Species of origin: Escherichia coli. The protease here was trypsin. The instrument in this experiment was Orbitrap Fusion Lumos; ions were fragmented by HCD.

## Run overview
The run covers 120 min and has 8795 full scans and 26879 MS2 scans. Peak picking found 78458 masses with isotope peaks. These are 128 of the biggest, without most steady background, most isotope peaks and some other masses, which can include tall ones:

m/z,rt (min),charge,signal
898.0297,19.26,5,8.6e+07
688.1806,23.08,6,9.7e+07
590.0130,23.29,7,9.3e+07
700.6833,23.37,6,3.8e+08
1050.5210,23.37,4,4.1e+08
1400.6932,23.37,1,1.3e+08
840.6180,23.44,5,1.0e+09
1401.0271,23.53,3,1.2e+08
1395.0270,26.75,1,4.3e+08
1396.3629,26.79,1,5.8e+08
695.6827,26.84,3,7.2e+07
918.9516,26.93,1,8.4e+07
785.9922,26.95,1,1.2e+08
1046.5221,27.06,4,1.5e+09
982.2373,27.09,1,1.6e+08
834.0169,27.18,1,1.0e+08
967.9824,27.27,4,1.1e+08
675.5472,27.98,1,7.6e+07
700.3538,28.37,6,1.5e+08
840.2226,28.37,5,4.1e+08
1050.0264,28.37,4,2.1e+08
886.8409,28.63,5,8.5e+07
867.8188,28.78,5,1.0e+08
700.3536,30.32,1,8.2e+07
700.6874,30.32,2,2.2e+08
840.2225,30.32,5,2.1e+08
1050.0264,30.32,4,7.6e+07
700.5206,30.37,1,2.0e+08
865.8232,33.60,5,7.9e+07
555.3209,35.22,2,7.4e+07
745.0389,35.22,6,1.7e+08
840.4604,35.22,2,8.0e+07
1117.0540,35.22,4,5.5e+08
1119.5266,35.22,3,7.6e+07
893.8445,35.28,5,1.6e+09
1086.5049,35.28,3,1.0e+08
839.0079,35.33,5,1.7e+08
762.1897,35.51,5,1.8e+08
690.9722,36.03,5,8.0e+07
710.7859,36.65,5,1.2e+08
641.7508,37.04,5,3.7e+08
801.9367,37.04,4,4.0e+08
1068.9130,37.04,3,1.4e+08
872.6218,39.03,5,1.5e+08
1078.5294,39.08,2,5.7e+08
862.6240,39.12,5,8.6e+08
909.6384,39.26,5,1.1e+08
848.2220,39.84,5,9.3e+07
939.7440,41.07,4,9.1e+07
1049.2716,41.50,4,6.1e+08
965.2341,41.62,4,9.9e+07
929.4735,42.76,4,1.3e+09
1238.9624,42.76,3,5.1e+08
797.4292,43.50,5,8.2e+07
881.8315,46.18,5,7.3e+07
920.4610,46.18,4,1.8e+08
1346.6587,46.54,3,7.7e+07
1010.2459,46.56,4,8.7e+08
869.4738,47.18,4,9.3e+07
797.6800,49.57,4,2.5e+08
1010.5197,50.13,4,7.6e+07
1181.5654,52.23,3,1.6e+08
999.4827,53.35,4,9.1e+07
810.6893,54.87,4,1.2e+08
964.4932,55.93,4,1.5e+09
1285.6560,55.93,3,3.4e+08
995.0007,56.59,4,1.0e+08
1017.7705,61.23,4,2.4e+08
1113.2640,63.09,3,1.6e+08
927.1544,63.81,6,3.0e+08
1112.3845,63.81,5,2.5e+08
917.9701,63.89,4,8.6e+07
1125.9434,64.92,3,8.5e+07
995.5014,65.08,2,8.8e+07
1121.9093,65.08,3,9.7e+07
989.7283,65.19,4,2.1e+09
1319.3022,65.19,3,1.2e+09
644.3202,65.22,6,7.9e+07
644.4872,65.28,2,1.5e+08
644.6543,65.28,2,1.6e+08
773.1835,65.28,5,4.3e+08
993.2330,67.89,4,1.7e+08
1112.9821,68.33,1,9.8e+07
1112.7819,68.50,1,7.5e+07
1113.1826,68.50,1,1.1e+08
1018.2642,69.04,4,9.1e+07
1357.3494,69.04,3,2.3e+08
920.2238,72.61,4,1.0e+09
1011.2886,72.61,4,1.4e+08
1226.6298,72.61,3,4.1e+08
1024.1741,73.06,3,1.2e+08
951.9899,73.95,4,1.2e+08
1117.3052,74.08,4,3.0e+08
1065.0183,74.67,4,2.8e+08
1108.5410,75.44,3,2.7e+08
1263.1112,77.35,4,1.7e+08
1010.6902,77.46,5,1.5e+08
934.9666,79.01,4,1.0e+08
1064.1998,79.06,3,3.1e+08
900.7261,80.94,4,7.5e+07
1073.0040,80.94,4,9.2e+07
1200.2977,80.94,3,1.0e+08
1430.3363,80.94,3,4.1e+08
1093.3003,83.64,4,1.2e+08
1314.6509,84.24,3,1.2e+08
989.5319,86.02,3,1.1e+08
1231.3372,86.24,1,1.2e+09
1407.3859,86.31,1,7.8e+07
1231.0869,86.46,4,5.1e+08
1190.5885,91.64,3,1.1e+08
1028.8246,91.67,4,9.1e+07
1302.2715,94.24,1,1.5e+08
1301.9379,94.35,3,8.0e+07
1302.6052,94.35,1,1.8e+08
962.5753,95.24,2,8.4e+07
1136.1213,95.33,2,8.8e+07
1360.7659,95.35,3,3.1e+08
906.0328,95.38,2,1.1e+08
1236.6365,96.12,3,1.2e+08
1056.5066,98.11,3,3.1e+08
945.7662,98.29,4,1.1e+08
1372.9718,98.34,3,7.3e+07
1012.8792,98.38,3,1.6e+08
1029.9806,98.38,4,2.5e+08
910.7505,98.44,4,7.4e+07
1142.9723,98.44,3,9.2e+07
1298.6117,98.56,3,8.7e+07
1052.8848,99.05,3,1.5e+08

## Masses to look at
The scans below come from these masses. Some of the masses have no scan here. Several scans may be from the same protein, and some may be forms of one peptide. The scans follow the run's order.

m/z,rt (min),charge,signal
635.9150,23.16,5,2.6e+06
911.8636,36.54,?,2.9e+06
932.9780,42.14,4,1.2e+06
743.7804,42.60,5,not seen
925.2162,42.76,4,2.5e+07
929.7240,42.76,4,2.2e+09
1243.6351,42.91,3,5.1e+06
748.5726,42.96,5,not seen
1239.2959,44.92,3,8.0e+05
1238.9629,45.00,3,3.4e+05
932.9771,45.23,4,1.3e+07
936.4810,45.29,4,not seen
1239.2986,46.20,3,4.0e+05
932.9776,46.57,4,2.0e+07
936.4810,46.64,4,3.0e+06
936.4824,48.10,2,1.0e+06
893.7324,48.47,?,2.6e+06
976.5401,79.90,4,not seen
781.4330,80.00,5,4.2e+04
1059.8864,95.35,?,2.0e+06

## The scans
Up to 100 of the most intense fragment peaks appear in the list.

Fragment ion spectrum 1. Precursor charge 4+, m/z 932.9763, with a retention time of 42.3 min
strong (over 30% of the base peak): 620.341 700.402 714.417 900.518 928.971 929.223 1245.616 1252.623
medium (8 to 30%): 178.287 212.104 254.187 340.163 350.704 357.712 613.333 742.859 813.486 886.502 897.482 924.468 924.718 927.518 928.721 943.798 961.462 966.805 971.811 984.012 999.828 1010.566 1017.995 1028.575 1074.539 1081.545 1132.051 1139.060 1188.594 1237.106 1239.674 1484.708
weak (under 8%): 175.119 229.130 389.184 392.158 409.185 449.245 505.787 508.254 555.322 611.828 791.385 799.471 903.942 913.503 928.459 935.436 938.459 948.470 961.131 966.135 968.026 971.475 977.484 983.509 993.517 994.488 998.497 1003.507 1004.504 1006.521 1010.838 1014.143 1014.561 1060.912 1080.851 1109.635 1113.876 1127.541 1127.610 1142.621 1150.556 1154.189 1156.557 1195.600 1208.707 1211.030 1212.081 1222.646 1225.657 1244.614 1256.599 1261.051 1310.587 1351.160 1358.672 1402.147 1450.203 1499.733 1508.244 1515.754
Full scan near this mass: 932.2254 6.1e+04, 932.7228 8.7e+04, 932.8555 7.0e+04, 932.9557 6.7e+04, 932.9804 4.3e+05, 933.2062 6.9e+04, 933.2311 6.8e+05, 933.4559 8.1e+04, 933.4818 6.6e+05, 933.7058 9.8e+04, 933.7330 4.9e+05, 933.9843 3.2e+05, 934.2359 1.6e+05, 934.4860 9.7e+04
Fragment assignments: nothing assigned
Sequences that fit: unassigned

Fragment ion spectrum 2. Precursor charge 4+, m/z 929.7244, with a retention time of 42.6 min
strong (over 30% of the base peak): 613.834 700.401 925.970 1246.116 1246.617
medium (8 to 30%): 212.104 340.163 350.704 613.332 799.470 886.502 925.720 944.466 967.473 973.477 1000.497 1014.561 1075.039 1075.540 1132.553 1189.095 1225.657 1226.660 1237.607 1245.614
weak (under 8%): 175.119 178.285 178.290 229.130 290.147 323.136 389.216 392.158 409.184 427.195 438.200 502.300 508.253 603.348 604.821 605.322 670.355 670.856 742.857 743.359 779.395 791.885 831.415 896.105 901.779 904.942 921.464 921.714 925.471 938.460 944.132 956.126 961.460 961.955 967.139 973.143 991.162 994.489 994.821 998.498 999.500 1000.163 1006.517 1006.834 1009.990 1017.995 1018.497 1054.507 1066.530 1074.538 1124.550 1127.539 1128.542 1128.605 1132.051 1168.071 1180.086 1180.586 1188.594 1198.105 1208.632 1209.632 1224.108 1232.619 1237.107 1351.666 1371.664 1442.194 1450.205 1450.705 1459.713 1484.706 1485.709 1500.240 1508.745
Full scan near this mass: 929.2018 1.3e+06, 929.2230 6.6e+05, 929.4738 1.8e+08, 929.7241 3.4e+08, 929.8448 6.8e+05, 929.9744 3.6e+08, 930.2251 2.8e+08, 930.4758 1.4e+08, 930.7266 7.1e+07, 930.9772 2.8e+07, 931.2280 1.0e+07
Fragment assignments: y1+ (175.119), y2+ (290.147), y3+ (389.216), y4+ (502.300), y5+ (603.348), y6+ (700.401), y6++ (350.704), y7+ (799.470), y8+ (886.502), y9+ (1014.561), y10+ (1128.605), y11+ (1225.657), y11++ (613.332), y12++ (670.355), b9+ (998.498), b10+ (1127.539), b13+ (1484.706), b13++ (742.857), b17++ (961.460), b18++ (1017.995), b19++ (1074.538), b20++ (1132.051), b21++ (1188.594), b22++ (1245.614), y11-NH3+ (1208.632), y11-NH3++ (604.821), b21-NH3++ (1180.086), b22-NH3++ (1237.107), b26-NH3++ (1450.205), int PNQ (340.163), int PNQS (427.195), int PPQD (438.200), y11-NH3++ isotope (605.322), y11++ isotope (613.834), y12++ isotope (670.856), b13++ isotope (743.359), b17++ isotope (961.955), b9+ isotope (999.500), b18++ isotope (1018.497), b19++ isotope (1075.039), b19++ 2nd isotope (1075.540), b10+ isotope (1128.542), b20++ isotope (1132.553), b21-NH3++ isotope (1180.586), b21++ isotope (1189.095), y11-NH3+ isotope (1209.632), y11+ isotope (1226.660), b22-NH3++ isotope (1237.607), b22++ isotope (1246.116), b22++ 2nd isotope (1246.617), b26-NH3++ isotope (1450.705), b13+ isotope (1485.709)
Sequences that fit:
1. GVSFEIEHVEKDNPPQDLIDLNPNQSVPTLVDR with an M+1 precursor	0.85
2. something unlisted	0.15
From: Stringent starvation protein A (sspA, P0ACA5)

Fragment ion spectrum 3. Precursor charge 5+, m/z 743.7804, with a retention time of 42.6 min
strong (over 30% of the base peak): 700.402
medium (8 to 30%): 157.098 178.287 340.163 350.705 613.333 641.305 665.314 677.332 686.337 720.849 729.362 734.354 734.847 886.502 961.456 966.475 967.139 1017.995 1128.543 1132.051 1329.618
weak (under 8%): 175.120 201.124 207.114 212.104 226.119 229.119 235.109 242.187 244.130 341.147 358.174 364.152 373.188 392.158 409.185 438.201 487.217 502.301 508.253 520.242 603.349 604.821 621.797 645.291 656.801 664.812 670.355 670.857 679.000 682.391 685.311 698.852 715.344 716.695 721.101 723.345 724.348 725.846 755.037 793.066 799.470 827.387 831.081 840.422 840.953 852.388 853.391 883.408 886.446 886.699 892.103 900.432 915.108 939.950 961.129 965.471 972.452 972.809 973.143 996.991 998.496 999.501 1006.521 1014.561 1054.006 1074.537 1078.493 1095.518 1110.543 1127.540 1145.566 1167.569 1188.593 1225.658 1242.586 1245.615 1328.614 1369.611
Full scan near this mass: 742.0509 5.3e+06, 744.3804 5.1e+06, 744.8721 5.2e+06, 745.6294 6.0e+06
Fragment assignments: y1+ (175.120), y4+ (502.301), y5+ (603.349), y6+ (700.402), y6++ (350.705), y7+ (799.470), y8+ (886.502), y9+ (1014.561), y11+ (1225.658), y11++ (613.333), y12++ (670.355), y15++ (840.953), b2+ (157.098), b3+ (244.130), b5+ (520.242), b9+ (998.496), b10+ (1127.540), b17++ (961.456), b17+++ (641.305), b18++ (1017.995), b18+++ (679.000), b19++ (1074.537), b19+++ (716.695), b20++ (1132.051), b20+++ (755.037), b21++ (1188.593), b22++ (1245.615), b26+++ (972.809), y6-H2O+ (682.391), y11-NH3++ (604.821), b3-H2O+ (226.119), b4-H2O+ (373.188), int VE-CO (201.124), int SF-CO (207.114), int NP (212.104), int VE (229.119), int SF (235.109), int PNQ (340.163), int PQD (341.147), int KDN (358.174), int SFE (364.152), int PPQD (438.201), int EKDN (487.217), y12++ isotope (670.857), b26+++ isotope (973.143)
Sequences that fit:
1. GVSFEIEHVEKDNPPQDLIDLNPNQSVPTLVDR	0.99
From: Stringent starvation protein A (sspA, P0ACA5)

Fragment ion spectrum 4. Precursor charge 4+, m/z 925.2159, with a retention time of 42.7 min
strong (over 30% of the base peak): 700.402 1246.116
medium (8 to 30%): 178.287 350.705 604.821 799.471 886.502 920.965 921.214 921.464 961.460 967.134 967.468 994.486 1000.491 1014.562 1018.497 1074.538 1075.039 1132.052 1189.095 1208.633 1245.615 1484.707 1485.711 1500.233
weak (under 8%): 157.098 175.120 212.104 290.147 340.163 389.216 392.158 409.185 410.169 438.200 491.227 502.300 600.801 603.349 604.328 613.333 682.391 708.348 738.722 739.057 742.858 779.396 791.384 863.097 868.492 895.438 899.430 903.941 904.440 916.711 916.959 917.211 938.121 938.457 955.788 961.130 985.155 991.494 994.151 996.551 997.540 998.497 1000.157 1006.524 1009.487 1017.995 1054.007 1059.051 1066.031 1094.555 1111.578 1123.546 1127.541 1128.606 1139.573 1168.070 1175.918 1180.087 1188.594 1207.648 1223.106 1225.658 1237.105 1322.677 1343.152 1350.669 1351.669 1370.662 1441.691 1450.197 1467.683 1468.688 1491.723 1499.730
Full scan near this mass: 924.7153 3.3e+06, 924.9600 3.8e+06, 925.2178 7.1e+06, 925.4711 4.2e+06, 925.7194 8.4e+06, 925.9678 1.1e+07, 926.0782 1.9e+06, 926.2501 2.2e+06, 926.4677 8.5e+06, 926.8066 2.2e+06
Fragment assignments: y1+ (175.120), y2+ (290.147), y3+ (389.216), y4+ (502.300), y5+ (603.349), y6+ (700.402), y6++ (350.705), y7+ (799.471), y8+ (886.502), y9+ (1014.562), y10+ (1128.606), y11+ (1225.658), y11++ (613.333), y12+ (1322.677), y19++ (1059.051), b2+ (157.098), b8+ (899.430), b9+ (998.497), b10+ (1127.541), b12+ (1370.662), b13+ (1484.707), b13++ (742.858), b14++ (791.384), b16++ (903.941), b17++ (961.460), b18++ (1017.995), b19++ (1074.538), b20++ (1132.052), b21++ (1188.594), b22++ (1237.105), b24+++ (895.438), b25+++ (938.121), b26++ (1450.197), b26+++ (967.134), b27++ (1499.730), b27+++ (1000.157), y6-H2O+ (682.391), y8-H2O+ (868.492), y9-H2O+ (996.551), y9-NH3+ (997.540), y10-NH3+ (1111.578), y11-H2O+ (1207.648), y11-NH3+ (1208.633), y11-H2O++ (604.328), y11-NH3++ (604.821), b13-NH3+ (1467.683), b18-NH3++ (1009.487), b19-NH3++ (1066.031), b20-NH3++ (1123.546), b21-NH3++ (1180.087), b26-NH3++ (1441.691), precursor-NH3++++ (920.965), int NP (212.104), int PNQ (340.163), int PPQD (438.200), b16++ isotope (904.440), precursor-NH3++++ isotope (921.214), precursor-NH3++++ 2nd isotope (921.464), b25+++ isotope (938.457), b26+++ isotope (967.468), b27+++ isotope (1000.491), b18++ isotope (1018.497), b19++ isotope (1075.039), b21++ isotope (1189.095), b13-NH3+ isotope (1468.688), b13+ isotope (1485.711), b27++ isotope (1500.233)
Sequences that fit:
1. GVSFEIEHVEKDNPPQDLIDLN[Ammonia-loss]PNQSVPTLVDR	0.40
2. GVSFEIEHVEKDNPPQDLIDLNPN[Ammonia-loss]QSVPTLVDR	0.30
3. something unlisted	0.30
The peaks do not settle the modification site.
From: Stringent starvation protein A (sspA, P0ACA5), if the peptide is right

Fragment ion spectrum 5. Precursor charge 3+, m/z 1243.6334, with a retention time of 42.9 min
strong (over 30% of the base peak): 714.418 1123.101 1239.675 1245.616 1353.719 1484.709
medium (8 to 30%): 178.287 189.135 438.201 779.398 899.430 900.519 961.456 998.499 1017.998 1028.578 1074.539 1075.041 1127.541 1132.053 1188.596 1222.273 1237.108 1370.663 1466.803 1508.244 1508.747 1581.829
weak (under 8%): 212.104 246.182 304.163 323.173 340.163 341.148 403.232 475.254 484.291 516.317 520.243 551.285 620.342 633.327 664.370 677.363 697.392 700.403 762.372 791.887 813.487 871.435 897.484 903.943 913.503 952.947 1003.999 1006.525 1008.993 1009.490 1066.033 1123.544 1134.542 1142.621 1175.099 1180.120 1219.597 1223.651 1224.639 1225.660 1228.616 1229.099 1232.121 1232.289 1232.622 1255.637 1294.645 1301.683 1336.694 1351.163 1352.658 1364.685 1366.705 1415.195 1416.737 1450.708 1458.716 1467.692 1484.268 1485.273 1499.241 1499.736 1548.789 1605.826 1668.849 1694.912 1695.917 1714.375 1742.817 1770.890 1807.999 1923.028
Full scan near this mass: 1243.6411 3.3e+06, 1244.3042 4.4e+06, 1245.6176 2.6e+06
Relative to scan 3, this peptide measures about 14.01 Da heavier. The peaks in common include scan 3's b9+, b10+, b17++, b18++, b19++, b20++, b21++ and b22++. Shifted by that mass: that scan's y1+ to 189.135, y4+ to 516.317, y6+ to 714.418, y7+ to 813.487, y8+ to 900.519.
Fragment assignments: y1+ (189.135), y2+ (304.163), y3+ (403.232), y4+ (516.317), y6+ (714.418), y7+ (813.487), y8+ (900.519), y9+ (1028.578), y10+ (1142.621), y11+ (1239.675), y11++ (620.342), y12+ (1353.719), y12++ (677.363), y13+ (1466.803), y14+ (1581.829), y15+ (1694.912), y16+ (1807.999), y17+ (1923.028), y20++ (1123.101), y21++ (1180.120), y23++ (1301.683), y26++ (1484.268), y27++ (1548.789), b5+ (520.243), b6+ (633.327), b7+ (762.372), b8+ (899.430), b9+ (998.499), b10+ (1127.541), b11+ (1255.637), b12+ (1370.663), b13+ (1484.709), b16++ (903.943), b17++ (961.456), b18++ (1017.998), b19++ (1074.539), b20++ (1132.053), b21++ (1188.596), b22++ (1245.616), b24++ (1351.163), b25++ (1415.195), b26++ (1458.716), b27++ (1508.244), b32++ (1770.890), y6-NH3+ (697.392), y12-NH3+ (1336.694), b12-H2O+ (1352.658), b13-NH3+ (1467.692), b17-NH3++ (952.947), b18-H2O++ (1008.993), b18-NH3++ (1009.490), b19-NH3++ (1066.033), b20-NH3++ (1123.544), b22-NH3++ (1237.108), b27-H2O++ (1499.241), b27-NH3++ (1499.736), a8+ (871.435), int NP (212.104), int PPQ (323.173), int PNQ (340.163), int PQD (341.148), int PPQD (438.201), int PPQDL (551.285), int PPQDLI (664.370), b19++ isotope (1075.041), b27++ isotope (1508.747), y15+ isotope (1695.917)
Sequences that fit:
1. GVSFEIEHVEKDNPPQDLIDLNPNQSVPTLVDR[Methyl]	0.80
2. GVSFEIEHVEKDNPPQDLIDLNPNQSVPTLVD[Methyl]R	0.10
The peaks do not settle the modification site.
From: Stringent starvation protein A (sspA, P0ACA5)

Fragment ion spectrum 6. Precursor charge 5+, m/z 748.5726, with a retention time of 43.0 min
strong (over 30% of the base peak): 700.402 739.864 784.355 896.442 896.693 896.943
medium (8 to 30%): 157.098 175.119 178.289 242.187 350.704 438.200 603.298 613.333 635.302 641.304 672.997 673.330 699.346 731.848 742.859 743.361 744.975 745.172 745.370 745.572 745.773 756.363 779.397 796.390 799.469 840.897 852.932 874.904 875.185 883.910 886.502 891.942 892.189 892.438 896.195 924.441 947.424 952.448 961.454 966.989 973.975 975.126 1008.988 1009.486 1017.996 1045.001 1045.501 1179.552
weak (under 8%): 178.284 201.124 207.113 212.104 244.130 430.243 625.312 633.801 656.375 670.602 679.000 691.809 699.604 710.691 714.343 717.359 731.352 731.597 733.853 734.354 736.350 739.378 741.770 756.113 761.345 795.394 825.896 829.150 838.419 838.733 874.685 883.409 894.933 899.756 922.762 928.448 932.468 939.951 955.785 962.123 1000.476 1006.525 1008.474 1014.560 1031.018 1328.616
Fragment assignments: y1+ (175.119), y6+ (700.402), y6++ (350.704), y7+ (799.469), y8+ (886.502), y9+ (1014.560), y11++ (613.333), y14++ (796.390), y15++ (852.932), y17++ (966.989), y18++ (1031.018), y31^5 (717.359), b2+ (157.098), b3+ (244.130), b13++ (742.859), b17++ (961.454), b17+++ (641.304), b18++ (1017.996), b18+++ (679.000), b22+++ (838.733), b13-H2O++ (733.853), b16-H2O++ (894.933), b17-H2O++ (952.448), b18-H2O++ (1008.988), b18-NH3++ (1009.486), precursor-H2O^5 (744.975), precursor-NH3^5 (745.172), int PPQD (438.200), b13-H2O++ isotope (734.354), b13++ isotope (743.361), precursor-NH3^5 isotope (745.370), precursor-NH3^5 2nd isotope (745.572), precursor-NH3^5 3rd isotope (745.773)
Sequences that fit:
1. GVSFEIEHVEKDNPPQDLIDLNPNQSVPTLVDR with an aluminium ion in place of three protons (+23.958 Da) (unlocalised)	0.40
2. something unlisted	0.60
From: Stringent starvation protein A (sspA, P0ACA5), if the peptide is right

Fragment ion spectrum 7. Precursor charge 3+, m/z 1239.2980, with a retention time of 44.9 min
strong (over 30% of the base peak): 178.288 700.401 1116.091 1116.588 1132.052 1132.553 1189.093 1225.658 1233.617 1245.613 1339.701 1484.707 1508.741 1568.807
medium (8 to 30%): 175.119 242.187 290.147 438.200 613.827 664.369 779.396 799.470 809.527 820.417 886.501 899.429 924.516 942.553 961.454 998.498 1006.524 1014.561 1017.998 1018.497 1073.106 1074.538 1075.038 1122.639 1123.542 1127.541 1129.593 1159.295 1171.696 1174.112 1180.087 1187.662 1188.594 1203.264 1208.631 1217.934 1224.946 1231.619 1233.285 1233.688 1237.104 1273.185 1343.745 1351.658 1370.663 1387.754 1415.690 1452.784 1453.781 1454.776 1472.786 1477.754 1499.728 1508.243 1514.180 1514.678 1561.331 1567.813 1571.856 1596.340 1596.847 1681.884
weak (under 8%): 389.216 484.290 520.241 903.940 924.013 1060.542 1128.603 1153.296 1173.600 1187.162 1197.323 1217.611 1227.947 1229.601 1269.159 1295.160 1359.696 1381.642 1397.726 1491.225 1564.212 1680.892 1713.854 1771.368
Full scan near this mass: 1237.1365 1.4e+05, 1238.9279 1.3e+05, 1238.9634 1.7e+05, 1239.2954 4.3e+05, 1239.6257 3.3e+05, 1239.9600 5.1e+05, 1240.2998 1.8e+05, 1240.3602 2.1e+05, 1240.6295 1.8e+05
Fragment assignments: y1+ (175.119), y2+ (290.147), y3+ (389.216), y6+ (700.401), y7+ (799.470), y8+ (886.501), y9+ (1014.561), y10+ (1128.603), y11+ (1225.658), y12+ (1339.701), y13+ (1452.784), y14+ (1567.813), y15+ (1680.892), y20++ (1116.091), b5+ (520.241), b8+ (899.429), b9+ (998.498), b10+ (1127.541), b12+ (1370.663), b13+ (1484.707), b16++ (903.940), b17++ (961.454), b18++ (1017.998), b19++ (1074.538), b20++ (1132.052), b21++ (1188.594), b22++ (1245.613), b27++ (1508.243), y4-H2O+ (484.290), y11-NH3+ (1208.631), y31-NH3++ (1771.368), b20-NH3++ (1123.542), b21-NH3++ (1180.087), b22-NH3++ (1237.104), b27-NH3++ (1499.728), precursor-NH3+++ (1233.285), int PPQD (438.200), int PPQDLI (664.369), b18++ isotope (1018.497), b19++ isotope (1075.038), y20++ isotope (1116.588), b20++ isotope (1132.553), b21++ isotope (1189.093), precursor-NH3+++ isotope (1233.617), y13+ isotope (1453.781), y13+ 2nd isotope (1454.776), b27++ isotope (1508.741), y14+ isotope (1568.807), y15+ isotope (1681.884)
Sequences that fit:
1. GVSFEIEHVEKDNPPQDLIDLNPNQSVPTLVDR with an M+1 precursor	0.75
2. something unlisted	0.25
From: Stringent starvation protein A (sspA, P0ACA5), if the peptide is right

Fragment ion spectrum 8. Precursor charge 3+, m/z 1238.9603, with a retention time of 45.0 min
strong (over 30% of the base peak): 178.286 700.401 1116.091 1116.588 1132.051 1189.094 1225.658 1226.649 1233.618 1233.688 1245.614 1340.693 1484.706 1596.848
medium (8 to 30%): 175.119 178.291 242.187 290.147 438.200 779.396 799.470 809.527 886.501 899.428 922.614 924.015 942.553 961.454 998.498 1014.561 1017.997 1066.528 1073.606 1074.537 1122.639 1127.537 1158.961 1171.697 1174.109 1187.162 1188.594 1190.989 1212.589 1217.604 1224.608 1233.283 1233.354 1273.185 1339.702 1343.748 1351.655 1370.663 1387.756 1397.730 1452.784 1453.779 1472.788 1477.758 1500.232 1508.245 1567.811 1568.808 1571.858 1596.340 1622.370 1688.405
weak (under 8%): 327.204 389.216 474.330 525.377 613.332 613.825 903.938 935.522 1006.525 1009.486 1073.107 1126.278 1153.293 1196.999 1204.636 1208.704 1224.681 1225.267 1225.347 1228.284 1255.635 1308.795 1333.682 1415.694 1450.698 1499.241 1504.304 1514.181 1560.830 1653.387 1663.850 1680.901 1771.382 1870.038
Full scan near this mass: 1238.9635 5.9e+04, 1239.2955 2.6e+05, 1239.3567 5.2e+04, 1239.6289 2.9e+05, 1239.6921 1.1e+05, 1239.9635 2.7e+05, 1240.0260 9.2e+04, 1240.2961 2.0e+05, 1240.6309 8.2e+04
Same neutral mass as scan 3, at another charge, but 2 min later. Shared peaks include that scan's b22++, y1+, y6+, y7+, y8+, y9+, y11+ and y11++.
Fragment assignments: y1+ (175.119), y2+ (290.147), y3+ (389.216), y6+ (700.401), y7+ (799.470), y8+ (886.501), y9+ (1014.561), y11+ (1225.658), y11++ (613.332), y12+ (1339.702), y13+ (1452.784), y14+ (1567.811), y15+ (1680.901), y20++ (1116.091), b8+ (899.428), b9+ (998.498), b10+ (1127.537), b11+ (1255.635), b12+ (1370.663), b13+ (1484.706), b16++ (903.938), b17++ (961.454), b18++ (1017.997), b19++ (1074.537), b20++ (1132.051), b21++ (1188.594), b22++ (1245.614), b27++ (1508.245), b30++ (1663.850), y31-NH3++ (1771.382), b18-NH3++ (1009.486), b27-H2O++ (1499.241), precursor-NH3+++ (1233.283), int PPQD (438.200), y20++ isotope (1116.588), b21++ isotope (1189.094), precursor-NH3+++ isotope (1233.618), y13+ isotope (1453.779), y14+ isotope (1568.808)
Sequences that fit:
1. GVSFEIEHVEKDNPPQDLIDLNPNQSVPTLVDR	0.99
From: Stringent starvation protein A (sspA, P0ACA5)

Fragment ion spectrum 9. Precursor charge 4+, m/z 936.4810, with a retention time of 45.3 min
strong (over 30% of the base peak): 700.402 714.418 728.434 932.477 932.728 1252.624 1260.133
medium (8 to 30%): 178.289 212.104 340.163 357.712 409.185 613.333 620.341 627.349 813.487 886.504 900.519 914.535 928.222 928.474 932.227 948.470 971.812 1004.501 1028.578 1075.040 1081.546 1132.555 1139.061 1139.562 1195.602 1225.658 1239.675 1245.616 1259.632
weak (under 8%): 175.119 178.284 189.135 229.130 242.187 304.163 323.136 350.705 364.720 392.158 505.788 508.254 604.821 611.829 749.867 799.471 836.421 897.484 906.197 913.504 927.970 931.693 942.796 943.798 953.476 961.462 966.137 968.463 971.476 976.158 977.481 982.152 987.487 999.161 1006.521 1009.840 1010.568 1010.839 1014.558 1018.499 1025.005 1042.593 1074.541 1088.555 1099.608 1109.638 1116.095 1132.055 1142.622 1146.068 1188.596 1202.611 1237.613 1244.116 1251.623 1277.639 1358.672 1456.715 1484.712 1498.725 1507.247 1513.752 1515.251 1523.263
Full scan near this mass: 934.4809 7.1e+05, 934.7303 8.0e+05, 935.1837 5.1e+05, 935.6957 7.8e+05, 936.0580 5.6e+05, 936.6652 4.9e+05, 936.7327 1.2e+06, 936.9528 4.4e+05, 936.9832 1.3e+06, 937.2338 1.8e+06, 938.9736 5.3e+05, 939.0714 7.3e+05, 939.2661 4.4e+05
Fragment assignments: nothing assigned
Sequences that fit: no reliable match

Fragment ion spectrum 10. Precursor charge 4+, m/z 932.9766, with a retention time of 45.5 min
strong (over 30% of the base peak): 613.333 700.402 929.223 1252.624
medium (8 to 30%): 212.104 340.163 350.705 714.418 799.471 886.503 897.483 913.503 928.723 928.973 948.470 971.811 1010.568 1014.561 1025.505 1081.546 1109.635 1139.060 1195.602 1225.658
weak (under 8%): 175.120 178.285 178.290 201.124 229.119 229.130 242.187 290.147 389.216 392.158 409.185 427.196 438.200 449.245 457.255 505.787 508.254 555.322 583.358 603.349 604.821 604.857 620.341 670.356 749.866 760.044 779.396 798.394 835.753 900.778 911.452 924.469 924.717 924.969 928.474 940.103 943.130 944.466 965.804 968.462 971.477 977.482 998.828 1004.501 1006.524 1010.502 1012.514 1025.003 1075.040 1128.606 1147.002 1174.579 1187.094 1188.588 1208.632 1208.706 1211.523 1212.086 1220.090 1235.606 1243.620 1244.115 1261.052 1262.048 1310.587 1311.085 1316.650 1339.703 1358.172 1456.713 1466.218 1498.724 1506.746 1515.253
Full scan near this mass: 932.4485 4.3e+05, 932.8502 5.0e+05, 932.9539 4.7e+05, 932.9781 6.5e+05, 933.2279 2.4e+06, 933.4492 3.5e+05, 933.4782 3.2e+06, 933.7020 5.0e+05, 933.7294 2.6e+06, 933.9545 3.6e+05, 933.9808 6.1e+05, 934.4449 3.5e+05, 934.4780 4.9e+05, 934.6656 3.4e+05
Fragment assignments: y1+ (175.120), y2+ (290.147), y3+ (389.216), y5+ (603.349), y6+ (700.402), y6++ (350.705), y7+ (799.471), y8+ (886.503), y9+ (1014.561), y10+ (1128.606), y11+ (1225.658), y11++ (613.333), y12+ (1339.703), y12++ (670.356), b9+ (1012.514), b13+ (1498.724), b13++ (749.866), b14++ (798.394), b17++ (968.462), b18++ (1025.003), b19++ (1081.546), b20++ (1139.060), b21++ (1195.602), b22++ (1252.624), b24++ (1358.172), b25+++ (948.470), b26+++ (977.482), b27++ (1515.253), b27+++ (1010.502), y11-NH3+ (1208.632), y11-NH3++ (604.821), b21-NH3++ (1187.094), b22-H2O++ (1243.620), b22-NH3++ (1244.115), b26-H2O++ (1456.713), b27-NH3++ (1506.746), precursor-H2O++++ (928.474), precursor-NH3++++ (928.723), int VE-CO (201.124), int NP (212.104), int VE (229.119), int PNQ (340.163), int PNQS (427.196), int PPQD (438.200), precursor-NH3++++ isotope (928.973), precursor-NH3++++ 2nd isotope (929.223), b18++ isotope (1025.505)
Sequences that fit:
1. GVSFE[Methyl]IEHVEKDNPPQDLIDLNPNQSVPTLVDR	0.40
2. GVSFEIE[Methyl]HVEKDNPPQDLIDLNPNQSVPTLVDR	0.40
3. something unlisted	0.20
The peaks do not settle the modification site.
From: Stringent starvation protein A (sspA, P0ACA5), if the peptide is right

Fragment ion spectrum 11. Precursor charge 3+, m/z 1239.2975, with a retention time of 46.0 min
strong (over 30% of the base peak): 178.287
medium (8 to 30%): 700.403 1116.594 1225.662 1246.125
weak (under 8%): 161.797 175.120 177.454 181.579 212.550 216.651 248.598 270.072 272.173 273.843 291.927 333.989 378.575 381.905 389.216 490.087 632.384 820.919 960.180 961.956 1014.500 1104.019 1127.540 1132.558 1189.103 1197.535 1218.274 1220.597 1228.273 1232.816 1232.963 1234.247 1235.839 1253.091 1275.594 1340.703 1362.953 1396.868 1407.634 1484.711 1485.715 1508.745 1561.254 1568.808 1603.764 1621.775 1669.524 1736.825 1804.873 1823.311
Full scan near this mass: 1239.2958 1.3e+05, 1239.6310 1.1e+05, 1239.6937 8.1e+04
Relative to scan 3, the neutral mass is about 1.01 Da heavier. Shared peaks include that scan's b10+, y1+, y6+ and y11+. Shifted by that mass, divided by the ion's charge: scan 3's b22++ to 1246.125.
Fragment assignments: y1+ (175.120), y3+ (389.216), y6+ (700.403), y11+ (1225.662), y12+ (1340.703), y14+ (1568.808), y20++ (1116.594), b10+ (1127.540), b13+ (1484.711), b22++ (1246.125), b27++ (1508.745), b13+ isotope (1485.715)
Sequences that fit:
1. GVSFEIEHVEKDNPPQDLIDLN[Deamidated]PNQSVPTLVDR	0.65
2. GVSFEIEHVEKDNPPQ[Deamidated]DLIDLNPNQSVPTLVDR	0.20
3. something unlisted	0.15
The peaks do not settle the modification site.
From: Stringent starvation protein A (sspA, P0ACA5)

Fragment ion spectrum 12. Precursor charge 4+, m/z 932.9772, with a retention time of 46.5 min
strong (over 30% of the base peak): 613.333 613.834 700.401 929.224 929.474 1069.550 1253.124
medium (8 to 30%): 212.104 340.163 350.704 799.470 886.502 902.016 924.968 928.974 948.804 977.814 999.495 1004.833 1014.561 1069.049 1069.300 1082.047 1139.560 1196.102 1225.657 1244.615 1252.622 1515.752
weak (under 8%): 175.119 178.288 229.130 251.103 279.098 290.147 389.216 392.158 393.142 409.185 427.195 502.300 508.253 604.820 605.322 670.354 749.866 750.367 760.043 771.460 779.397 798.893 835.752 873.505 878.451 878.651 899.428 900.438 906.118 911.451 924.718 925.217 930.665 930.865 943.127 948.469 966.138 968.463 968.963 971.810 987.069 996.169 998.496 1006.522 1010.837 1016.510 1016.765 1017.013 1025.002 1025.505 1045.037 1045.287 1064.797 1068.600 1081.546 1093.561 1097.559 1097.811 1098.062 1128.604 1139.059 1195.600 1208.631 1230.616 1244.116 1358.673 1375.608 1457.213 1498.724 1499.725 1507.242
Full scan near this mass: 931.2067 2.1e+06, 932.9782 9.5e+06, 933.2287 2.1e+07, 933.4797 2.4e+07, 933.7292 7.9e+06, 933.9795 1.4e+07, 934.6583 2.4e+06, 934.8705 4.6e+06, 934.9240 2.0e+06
Relative to scan 3, this peptide measures about 14.01 Da heavier. Shared peaks include scan 3's y6+, y6++, y7+, y8+, y9+, y11+, y11++ and y12++. Moved by the same mass, divided by the ion's charge: scan 3's b17++ to 968.463, b18++ to 1025.002, b19++ to 1081.546, b20++ to 1139.059, b21++ to 1195.600.
Fragment assignments: y1+ (175.119), y2+ (290.147), y3+ (389.216), y4+ (502.300), y6+ (700.401), y6++ (350.704), y7+ (799.470), y8+ (886.502), y9+ (1014.561), y10+ (1128.604), y11+ (1225.657), y11++ (613.333), y12++ (670.354), y22++ (1230.616), b8+ (899.428), b9+ (998.496), b13+ (1498.724), b13++ (749.866), b17++ (968.463), b18++ (1025.002), b19++ (1081.546), b20++ (1139.059), b21++ (1195.600), b22++ (1252.622), b25+++ (948.469), y11-NH3+ (1208.631), y11-NH3++ (604.820), b22-NH3++ (1244.116), b26-NH3++ (1457.213), int PNQ (340.163), int PNQS (427.195), y11-NH3++ isotope (605.322), y11++ isotope (613.834), b13++ isotope (750.367), b8+ isotope (900.438), b17++ isotope (968.963), b18++ isotope (1025.505), b19++ isotope (1082.047), b22-NH3++ isotope (1244.615), b13+ isotope (1499.725)
Sequences that fit:
1. GVSFEIEHVE[Methyl]KDNPPQDLIDLNPNQSVPTLVDR	0.55
2. GVSFEIEHVEKD[Methyl]NPPQDLIDLNPNQSVPTLVDR	0.20
3. GVSFEIEHVEK[Methyl]DNPPQDLIDLNPNQSVPTLVDR	0.10
4. something unlisted	0.15
The peaks do not settle the modification site.
From: Stringent starvation protein A (sspA, P0ACA5)

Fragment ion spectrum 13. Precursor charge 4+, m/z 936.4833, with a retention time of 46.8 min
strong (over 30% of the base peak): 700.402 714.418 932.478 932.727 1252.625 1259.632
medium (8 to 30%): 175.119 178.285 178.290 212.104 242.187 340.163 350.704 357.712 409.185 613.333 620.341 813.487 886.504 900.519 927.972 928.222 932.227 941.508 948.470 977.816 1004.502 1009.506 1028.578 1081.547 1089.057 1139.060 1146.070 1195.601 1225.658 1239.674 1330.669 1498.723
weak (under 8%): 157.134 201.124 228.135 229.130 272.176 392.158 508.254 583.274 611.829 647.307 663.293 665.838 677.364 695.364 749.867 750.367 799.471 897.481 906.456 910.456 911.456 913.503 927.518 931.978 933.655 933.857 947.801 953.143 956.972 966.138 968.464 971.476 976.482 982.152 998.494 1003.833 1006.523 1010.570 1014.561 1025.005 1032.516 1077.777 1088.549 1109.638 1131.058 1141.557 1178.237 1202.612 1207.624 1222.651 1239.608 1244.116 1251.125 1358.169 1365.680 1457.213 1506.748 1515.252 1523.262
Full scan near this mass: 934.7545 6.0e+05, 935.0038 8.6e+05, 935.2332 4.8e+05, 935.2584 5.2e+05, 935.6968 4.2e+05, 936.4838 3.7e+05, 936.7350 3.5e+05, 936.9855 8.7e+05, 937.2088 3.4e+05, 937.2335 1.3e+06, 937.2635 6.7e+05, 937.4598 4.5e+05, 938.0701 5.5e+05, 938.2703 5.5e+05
Fragment assignments: nothing assigned
Sequences that fit: unassigned

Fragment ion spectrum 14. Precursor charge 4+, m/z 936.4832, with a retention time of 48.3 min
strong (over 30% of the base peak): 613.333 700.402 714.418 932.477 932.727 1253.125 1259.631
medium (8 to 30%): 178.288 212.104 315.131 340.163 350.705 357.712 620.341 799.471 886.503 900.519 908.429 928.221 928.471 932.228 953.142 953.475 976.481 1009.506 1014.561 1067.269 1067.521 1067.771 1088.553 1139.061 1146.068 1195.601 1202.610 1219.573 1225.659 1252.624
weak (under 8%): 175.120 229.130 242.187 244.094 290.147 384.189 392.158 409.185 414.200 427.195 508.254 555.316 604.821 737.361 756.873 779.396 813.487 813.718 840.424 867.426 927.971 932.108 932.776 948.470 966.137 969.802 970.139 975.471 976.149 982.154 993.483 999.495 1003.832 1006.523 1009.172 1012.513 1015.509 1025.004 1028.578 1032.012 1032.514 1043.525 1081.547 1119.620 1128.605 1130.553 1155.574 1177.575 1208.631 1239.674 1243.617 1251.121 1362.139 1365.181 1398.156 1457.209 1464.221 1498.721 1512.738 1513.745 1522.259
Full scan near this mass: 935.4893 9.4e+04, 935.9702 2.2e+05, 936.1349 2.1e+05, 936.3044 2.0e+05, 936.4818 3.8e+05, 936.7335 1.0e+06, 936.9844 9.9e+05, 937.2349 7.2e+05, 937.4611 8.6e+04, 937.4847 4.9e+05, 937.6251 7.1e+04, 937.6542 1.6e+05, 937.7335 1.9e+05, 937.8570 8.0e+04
Fragment assignments: y1+ (175.120), y2+ (290.147), y6+ (700.402), y6++ (350.705), y7+ (799.471), y8+ (886.503), y9+ (1014.561), y10+ (1128.605), y11+ (1225.659), y11++ (613.333), b9+ (1012.513), b10+ (1155.574), b13+ (1512.738), b13++ (756.873), b17++ (975.471), b18++ (1032.012), b19++ (1088.553), b20++ (1146.068), b21++ (1202.610), b22++ (1259.631), b24++ (1365.181), b25+++ (953.142), b26+++ (982.154), b27++ (1522.259), y11-NH3+ (1208.631), y11-NH3++ (604.821), b22-NH3++ (1251.121), b26-NH3++ (1464.221), b27-NH3++ (1513.745), precursor-NH3++++ (932.228), int PNQ (340.163), int PNQS (427.195), precursor-NH3++++ isotope (932.477), precursor-NH3++++ 2nd isotope (932.727), b25+++ isotope (953.475), b18++ isotope (1032.514)
Sequences that fit:
1. GVSFE[Methyl]IEHVE[Methyl]KDNPPQDLIDLNPNQSVPTLVDR	0.35
2. GVSFEIE[Methyl]HVE[Methyl]KDNPPQDLIDLNPNQSVPTLVDR	0.35
3. GVSFE[Methyl]IE[Methyl]HVEKDNPPQDLIDLNPNQSVPTLVDR	0.05
4. something unlisted	0.25
The peaks do not settle the modification site.
From: Stringent starvation protein A (sspA, P0ACA5), if the peptide is right

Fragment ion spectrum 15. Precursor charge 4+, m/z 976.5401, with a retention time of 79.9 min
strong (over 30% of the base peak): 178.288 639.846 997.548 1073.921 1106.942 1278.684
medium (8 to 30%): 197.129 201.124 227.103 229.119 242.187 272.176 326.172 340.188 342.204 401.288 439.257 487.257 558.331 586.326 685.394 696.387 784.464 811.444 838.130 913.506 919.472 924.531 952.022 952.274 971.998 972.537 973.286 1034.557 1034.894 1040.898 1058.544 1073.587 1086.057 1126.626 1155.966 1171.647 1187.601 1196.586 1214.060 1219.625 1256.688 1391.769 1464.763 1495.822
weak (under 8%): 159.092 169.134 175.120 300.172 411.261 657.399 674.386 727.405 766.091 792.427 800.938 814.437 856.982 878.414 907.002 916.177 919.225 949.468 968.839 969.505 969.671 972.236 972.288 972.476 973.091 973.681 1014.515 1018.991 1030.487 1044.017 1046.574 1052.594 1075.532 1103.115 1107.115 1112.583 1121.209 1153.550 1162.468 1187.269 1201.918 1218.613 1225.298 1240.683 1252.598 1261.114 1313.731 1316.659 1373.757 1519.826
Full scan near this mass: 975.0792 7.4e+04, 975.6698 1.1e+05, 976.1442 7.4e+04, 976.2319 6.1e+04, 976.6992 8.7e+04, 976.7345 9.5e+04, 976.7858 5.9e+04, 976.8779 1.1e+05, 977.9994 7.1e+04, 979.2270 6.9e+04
Fragment assignments: y1+ (175.120), y3+ (401.288), y6+ (674.386), y7+ (811.444), y8+ (924.531), y9+ (1052.594), y11+ (1278.684), y11++ (639.846), y12+ (1391.769), y12++ (696.387), y13+ (1519.826), y19++ (1046.574), y20++ (1103.115), y21++ (1171.647), y25++ (1373.757), y25+++ (916.177), y27++ (1495.822), y27+++ (997.548), y29+++ (1073.587), b2+ (197.129), b3+ (326.172), b4+ (439.257), b5+ (586.326), b6+ (685.394), b7+ (784.464), b8+ (913.506), b23++ (1256.688), b23+++ (838.130), a2+ (169.134), a4+ (411.261), a5+ (558.331), a6+ (657.399), precursor-NH3++++ (972.288), int PEL (340.188), int DLL (342.204), int PELF (487.257), precursor-NH3++++ isotope (972.537), y29+++ isotope (1073.921)
Sequences that fit:
1. VPELFVVEPFPAVHHLVSTITAQLPEQLHASDLLR	0.99
From: Aminodeoxychorismate synthase component 1 (pabB, P05041)

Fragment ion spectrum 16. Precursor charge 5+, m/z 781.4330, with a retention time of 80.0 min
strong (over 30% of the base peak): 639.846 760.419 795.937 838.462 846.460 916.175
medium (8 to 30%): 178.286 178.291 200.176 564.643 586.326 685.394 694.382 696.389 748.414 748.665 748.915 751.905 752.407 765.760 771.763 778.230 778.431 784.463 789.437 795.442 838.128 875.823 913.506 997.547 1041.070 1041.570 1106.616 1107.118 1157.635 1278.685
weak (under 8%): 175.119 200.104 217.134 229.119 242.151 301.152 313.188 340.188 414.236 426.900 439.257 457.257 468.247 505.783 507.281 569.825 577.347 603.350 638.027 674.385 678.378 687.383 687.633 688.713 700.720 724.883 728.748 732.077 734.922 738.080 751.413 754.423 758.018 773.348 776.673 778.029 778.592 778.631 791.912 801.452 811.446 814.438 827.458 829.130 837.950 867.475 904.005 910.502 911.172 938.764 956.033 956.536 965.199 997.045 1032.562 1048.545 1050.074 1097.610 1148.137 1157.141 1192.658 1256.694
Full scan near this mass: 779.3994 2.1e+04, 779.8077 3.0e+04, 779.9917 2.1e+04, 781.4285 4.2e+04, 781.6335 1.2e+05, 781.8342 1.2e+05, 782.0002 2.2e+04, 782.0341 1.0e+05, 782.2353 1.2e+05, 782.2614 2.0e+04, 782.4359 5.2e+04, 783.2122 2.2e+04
Same neutral mass as scan 15, in a different charge state and at about the same time. Recurring here: scan 15's y1+, y6+, y7+, y11+, y11++, y12++, y25+++ and y27+++.
Fragment assignments: y1+ (175.119), y5+ (603.350), y6+ (674.385), y7+ (811.446), y11+ (1278.685), y11++ (639.846), y11+++ (426.900), y12++ (696.389), y13++ (760.419), y13+++ (507.281), y14++ (795.937), y15++ (846.460), y15+++ (564.643), y18++ (997.045), y25+++ (916.175), y26+++ (965.199), y27+++ (997.547), b4+ (439.257), b5+ (586.326), b6+ (685.394), b7+ (784.463), b8+ (913.506), b10+ (1157.635), b17++ (956.033), b19++ (1050.074), b20++ (1106.616), b20+++ (738.080), b21++ (1157.141), b21+++ (771.763), b22++ (1192.658), b22+++ (795.442), b23++ (1256.694), b23+++ (838.128), b24+++ (875.823), y12-H2O++ (687.383), y13-H2O++ (751.413), y13-NH3++ (751.905), y15-NH3++ (837.950), b19-H2O++ (1041.070), b20-H2O++ (1097.610), b21-H2O++ (1148.137), precursor-NH3^5 (778.029), int AQ (200.104), int VE (229.119), int QL (242.151), int TAQ (301.152), int AQL (313.188), int PEL (340.188), int ITAQ (414.236), int QLPE (468.247), y13-NH3++ isotope (752.407), precursor-NH3^5 isotope (778.230), precursor-NH3^5 2nd isotope (778.431), precursor-NH3^5 3rd isotope (778.631), b23+++ isotope (838.462), b17++ isotope (956.536), b19-H2O++ isotope (1041.570), b20++ isotope (1107.118)
Sequences that fit:
1. VPELFVVEPFPAVHHLVSTITAQLPEQLHASDLLR	0.99
From: Aminodeoxychorismate synthase component 1 (pabB, P05041)

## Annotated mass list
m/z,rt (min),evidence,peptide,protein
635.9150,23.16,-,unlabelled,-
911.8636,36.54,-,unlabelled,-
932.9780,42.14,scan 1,unlabelled,-
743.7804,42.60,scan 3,GVSFEIEHVEKDNPPQDLIDLNPNQSVPTLVDR,sspA
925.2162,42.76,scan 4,GVSFEIEHVEKDNPPQDLIDLN[Ammonia-loss]PNQSVPTLVDR (only a guess),"sspA, if the peptide is right"
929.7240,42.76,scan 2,GVSFEIEHVEKDNPPQDLIDLNPNQSVPTLVDR with an M+1 precursor,sspA
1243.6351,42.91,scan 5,GVSFEIEHVEKDNPPQDLIDLNPNQSVPTLVDR[Methyl] (site uncertain),sspA
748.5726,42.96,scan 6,GVSFEIEHVEKDNPPQDLIDLNPNQSVPTLVDR + an aluminium ion in place of three protons (+23.958 Da) (site open) (only a guess),"sspA, if the peptide is right"
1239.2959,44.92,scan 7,GVSFEIEHVEKDNPPQDLIDLNPNQSVPTLVDR with an M+1 precursor (uncertain),"sspA, if the peptide is right"
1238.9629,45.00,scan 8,GVSFEIEHVEKDNPPQDLIDLNPNQSVPTLVDR,sspA
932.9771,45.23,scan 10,GVSFE[Methyl]IEHVEKDNPPQDLIDLNPNQSVPTLVDR (only a guess),"sspA, if the peptide is right"
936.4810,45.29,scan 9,unlabelled,-
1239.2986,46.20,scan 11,GVSFEIEHVEKDNPPQDLIDLN[Deamidated]PNQSVPTLVDR (site uncertain),sspA
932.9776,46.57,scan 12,GVSFEIEHVE[Methyl]KDNPPQDLIDLNPNQSVPTLVDR (site uncertain),sspA
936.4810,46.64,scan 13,unlabelled,-
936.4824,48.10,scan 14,GVSFE[Methyl]IEHVE[Methyl]KDNPPQDLIDLNPNQSVPTLVDR (only a guess),"sspA, if the peptide is right"
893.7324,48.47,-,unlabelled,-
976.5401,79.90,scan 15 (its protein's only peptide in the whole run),VPELFVVEPFPAVHHLVSTITAQLPEQLHASDLLR,pabB (rests on one peptide)
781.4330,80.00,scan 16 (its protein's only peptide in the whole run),VPELFVVEPFPAVHHLVSTITAQLPEQLHASDLLR,pabB (rests on one peptide)
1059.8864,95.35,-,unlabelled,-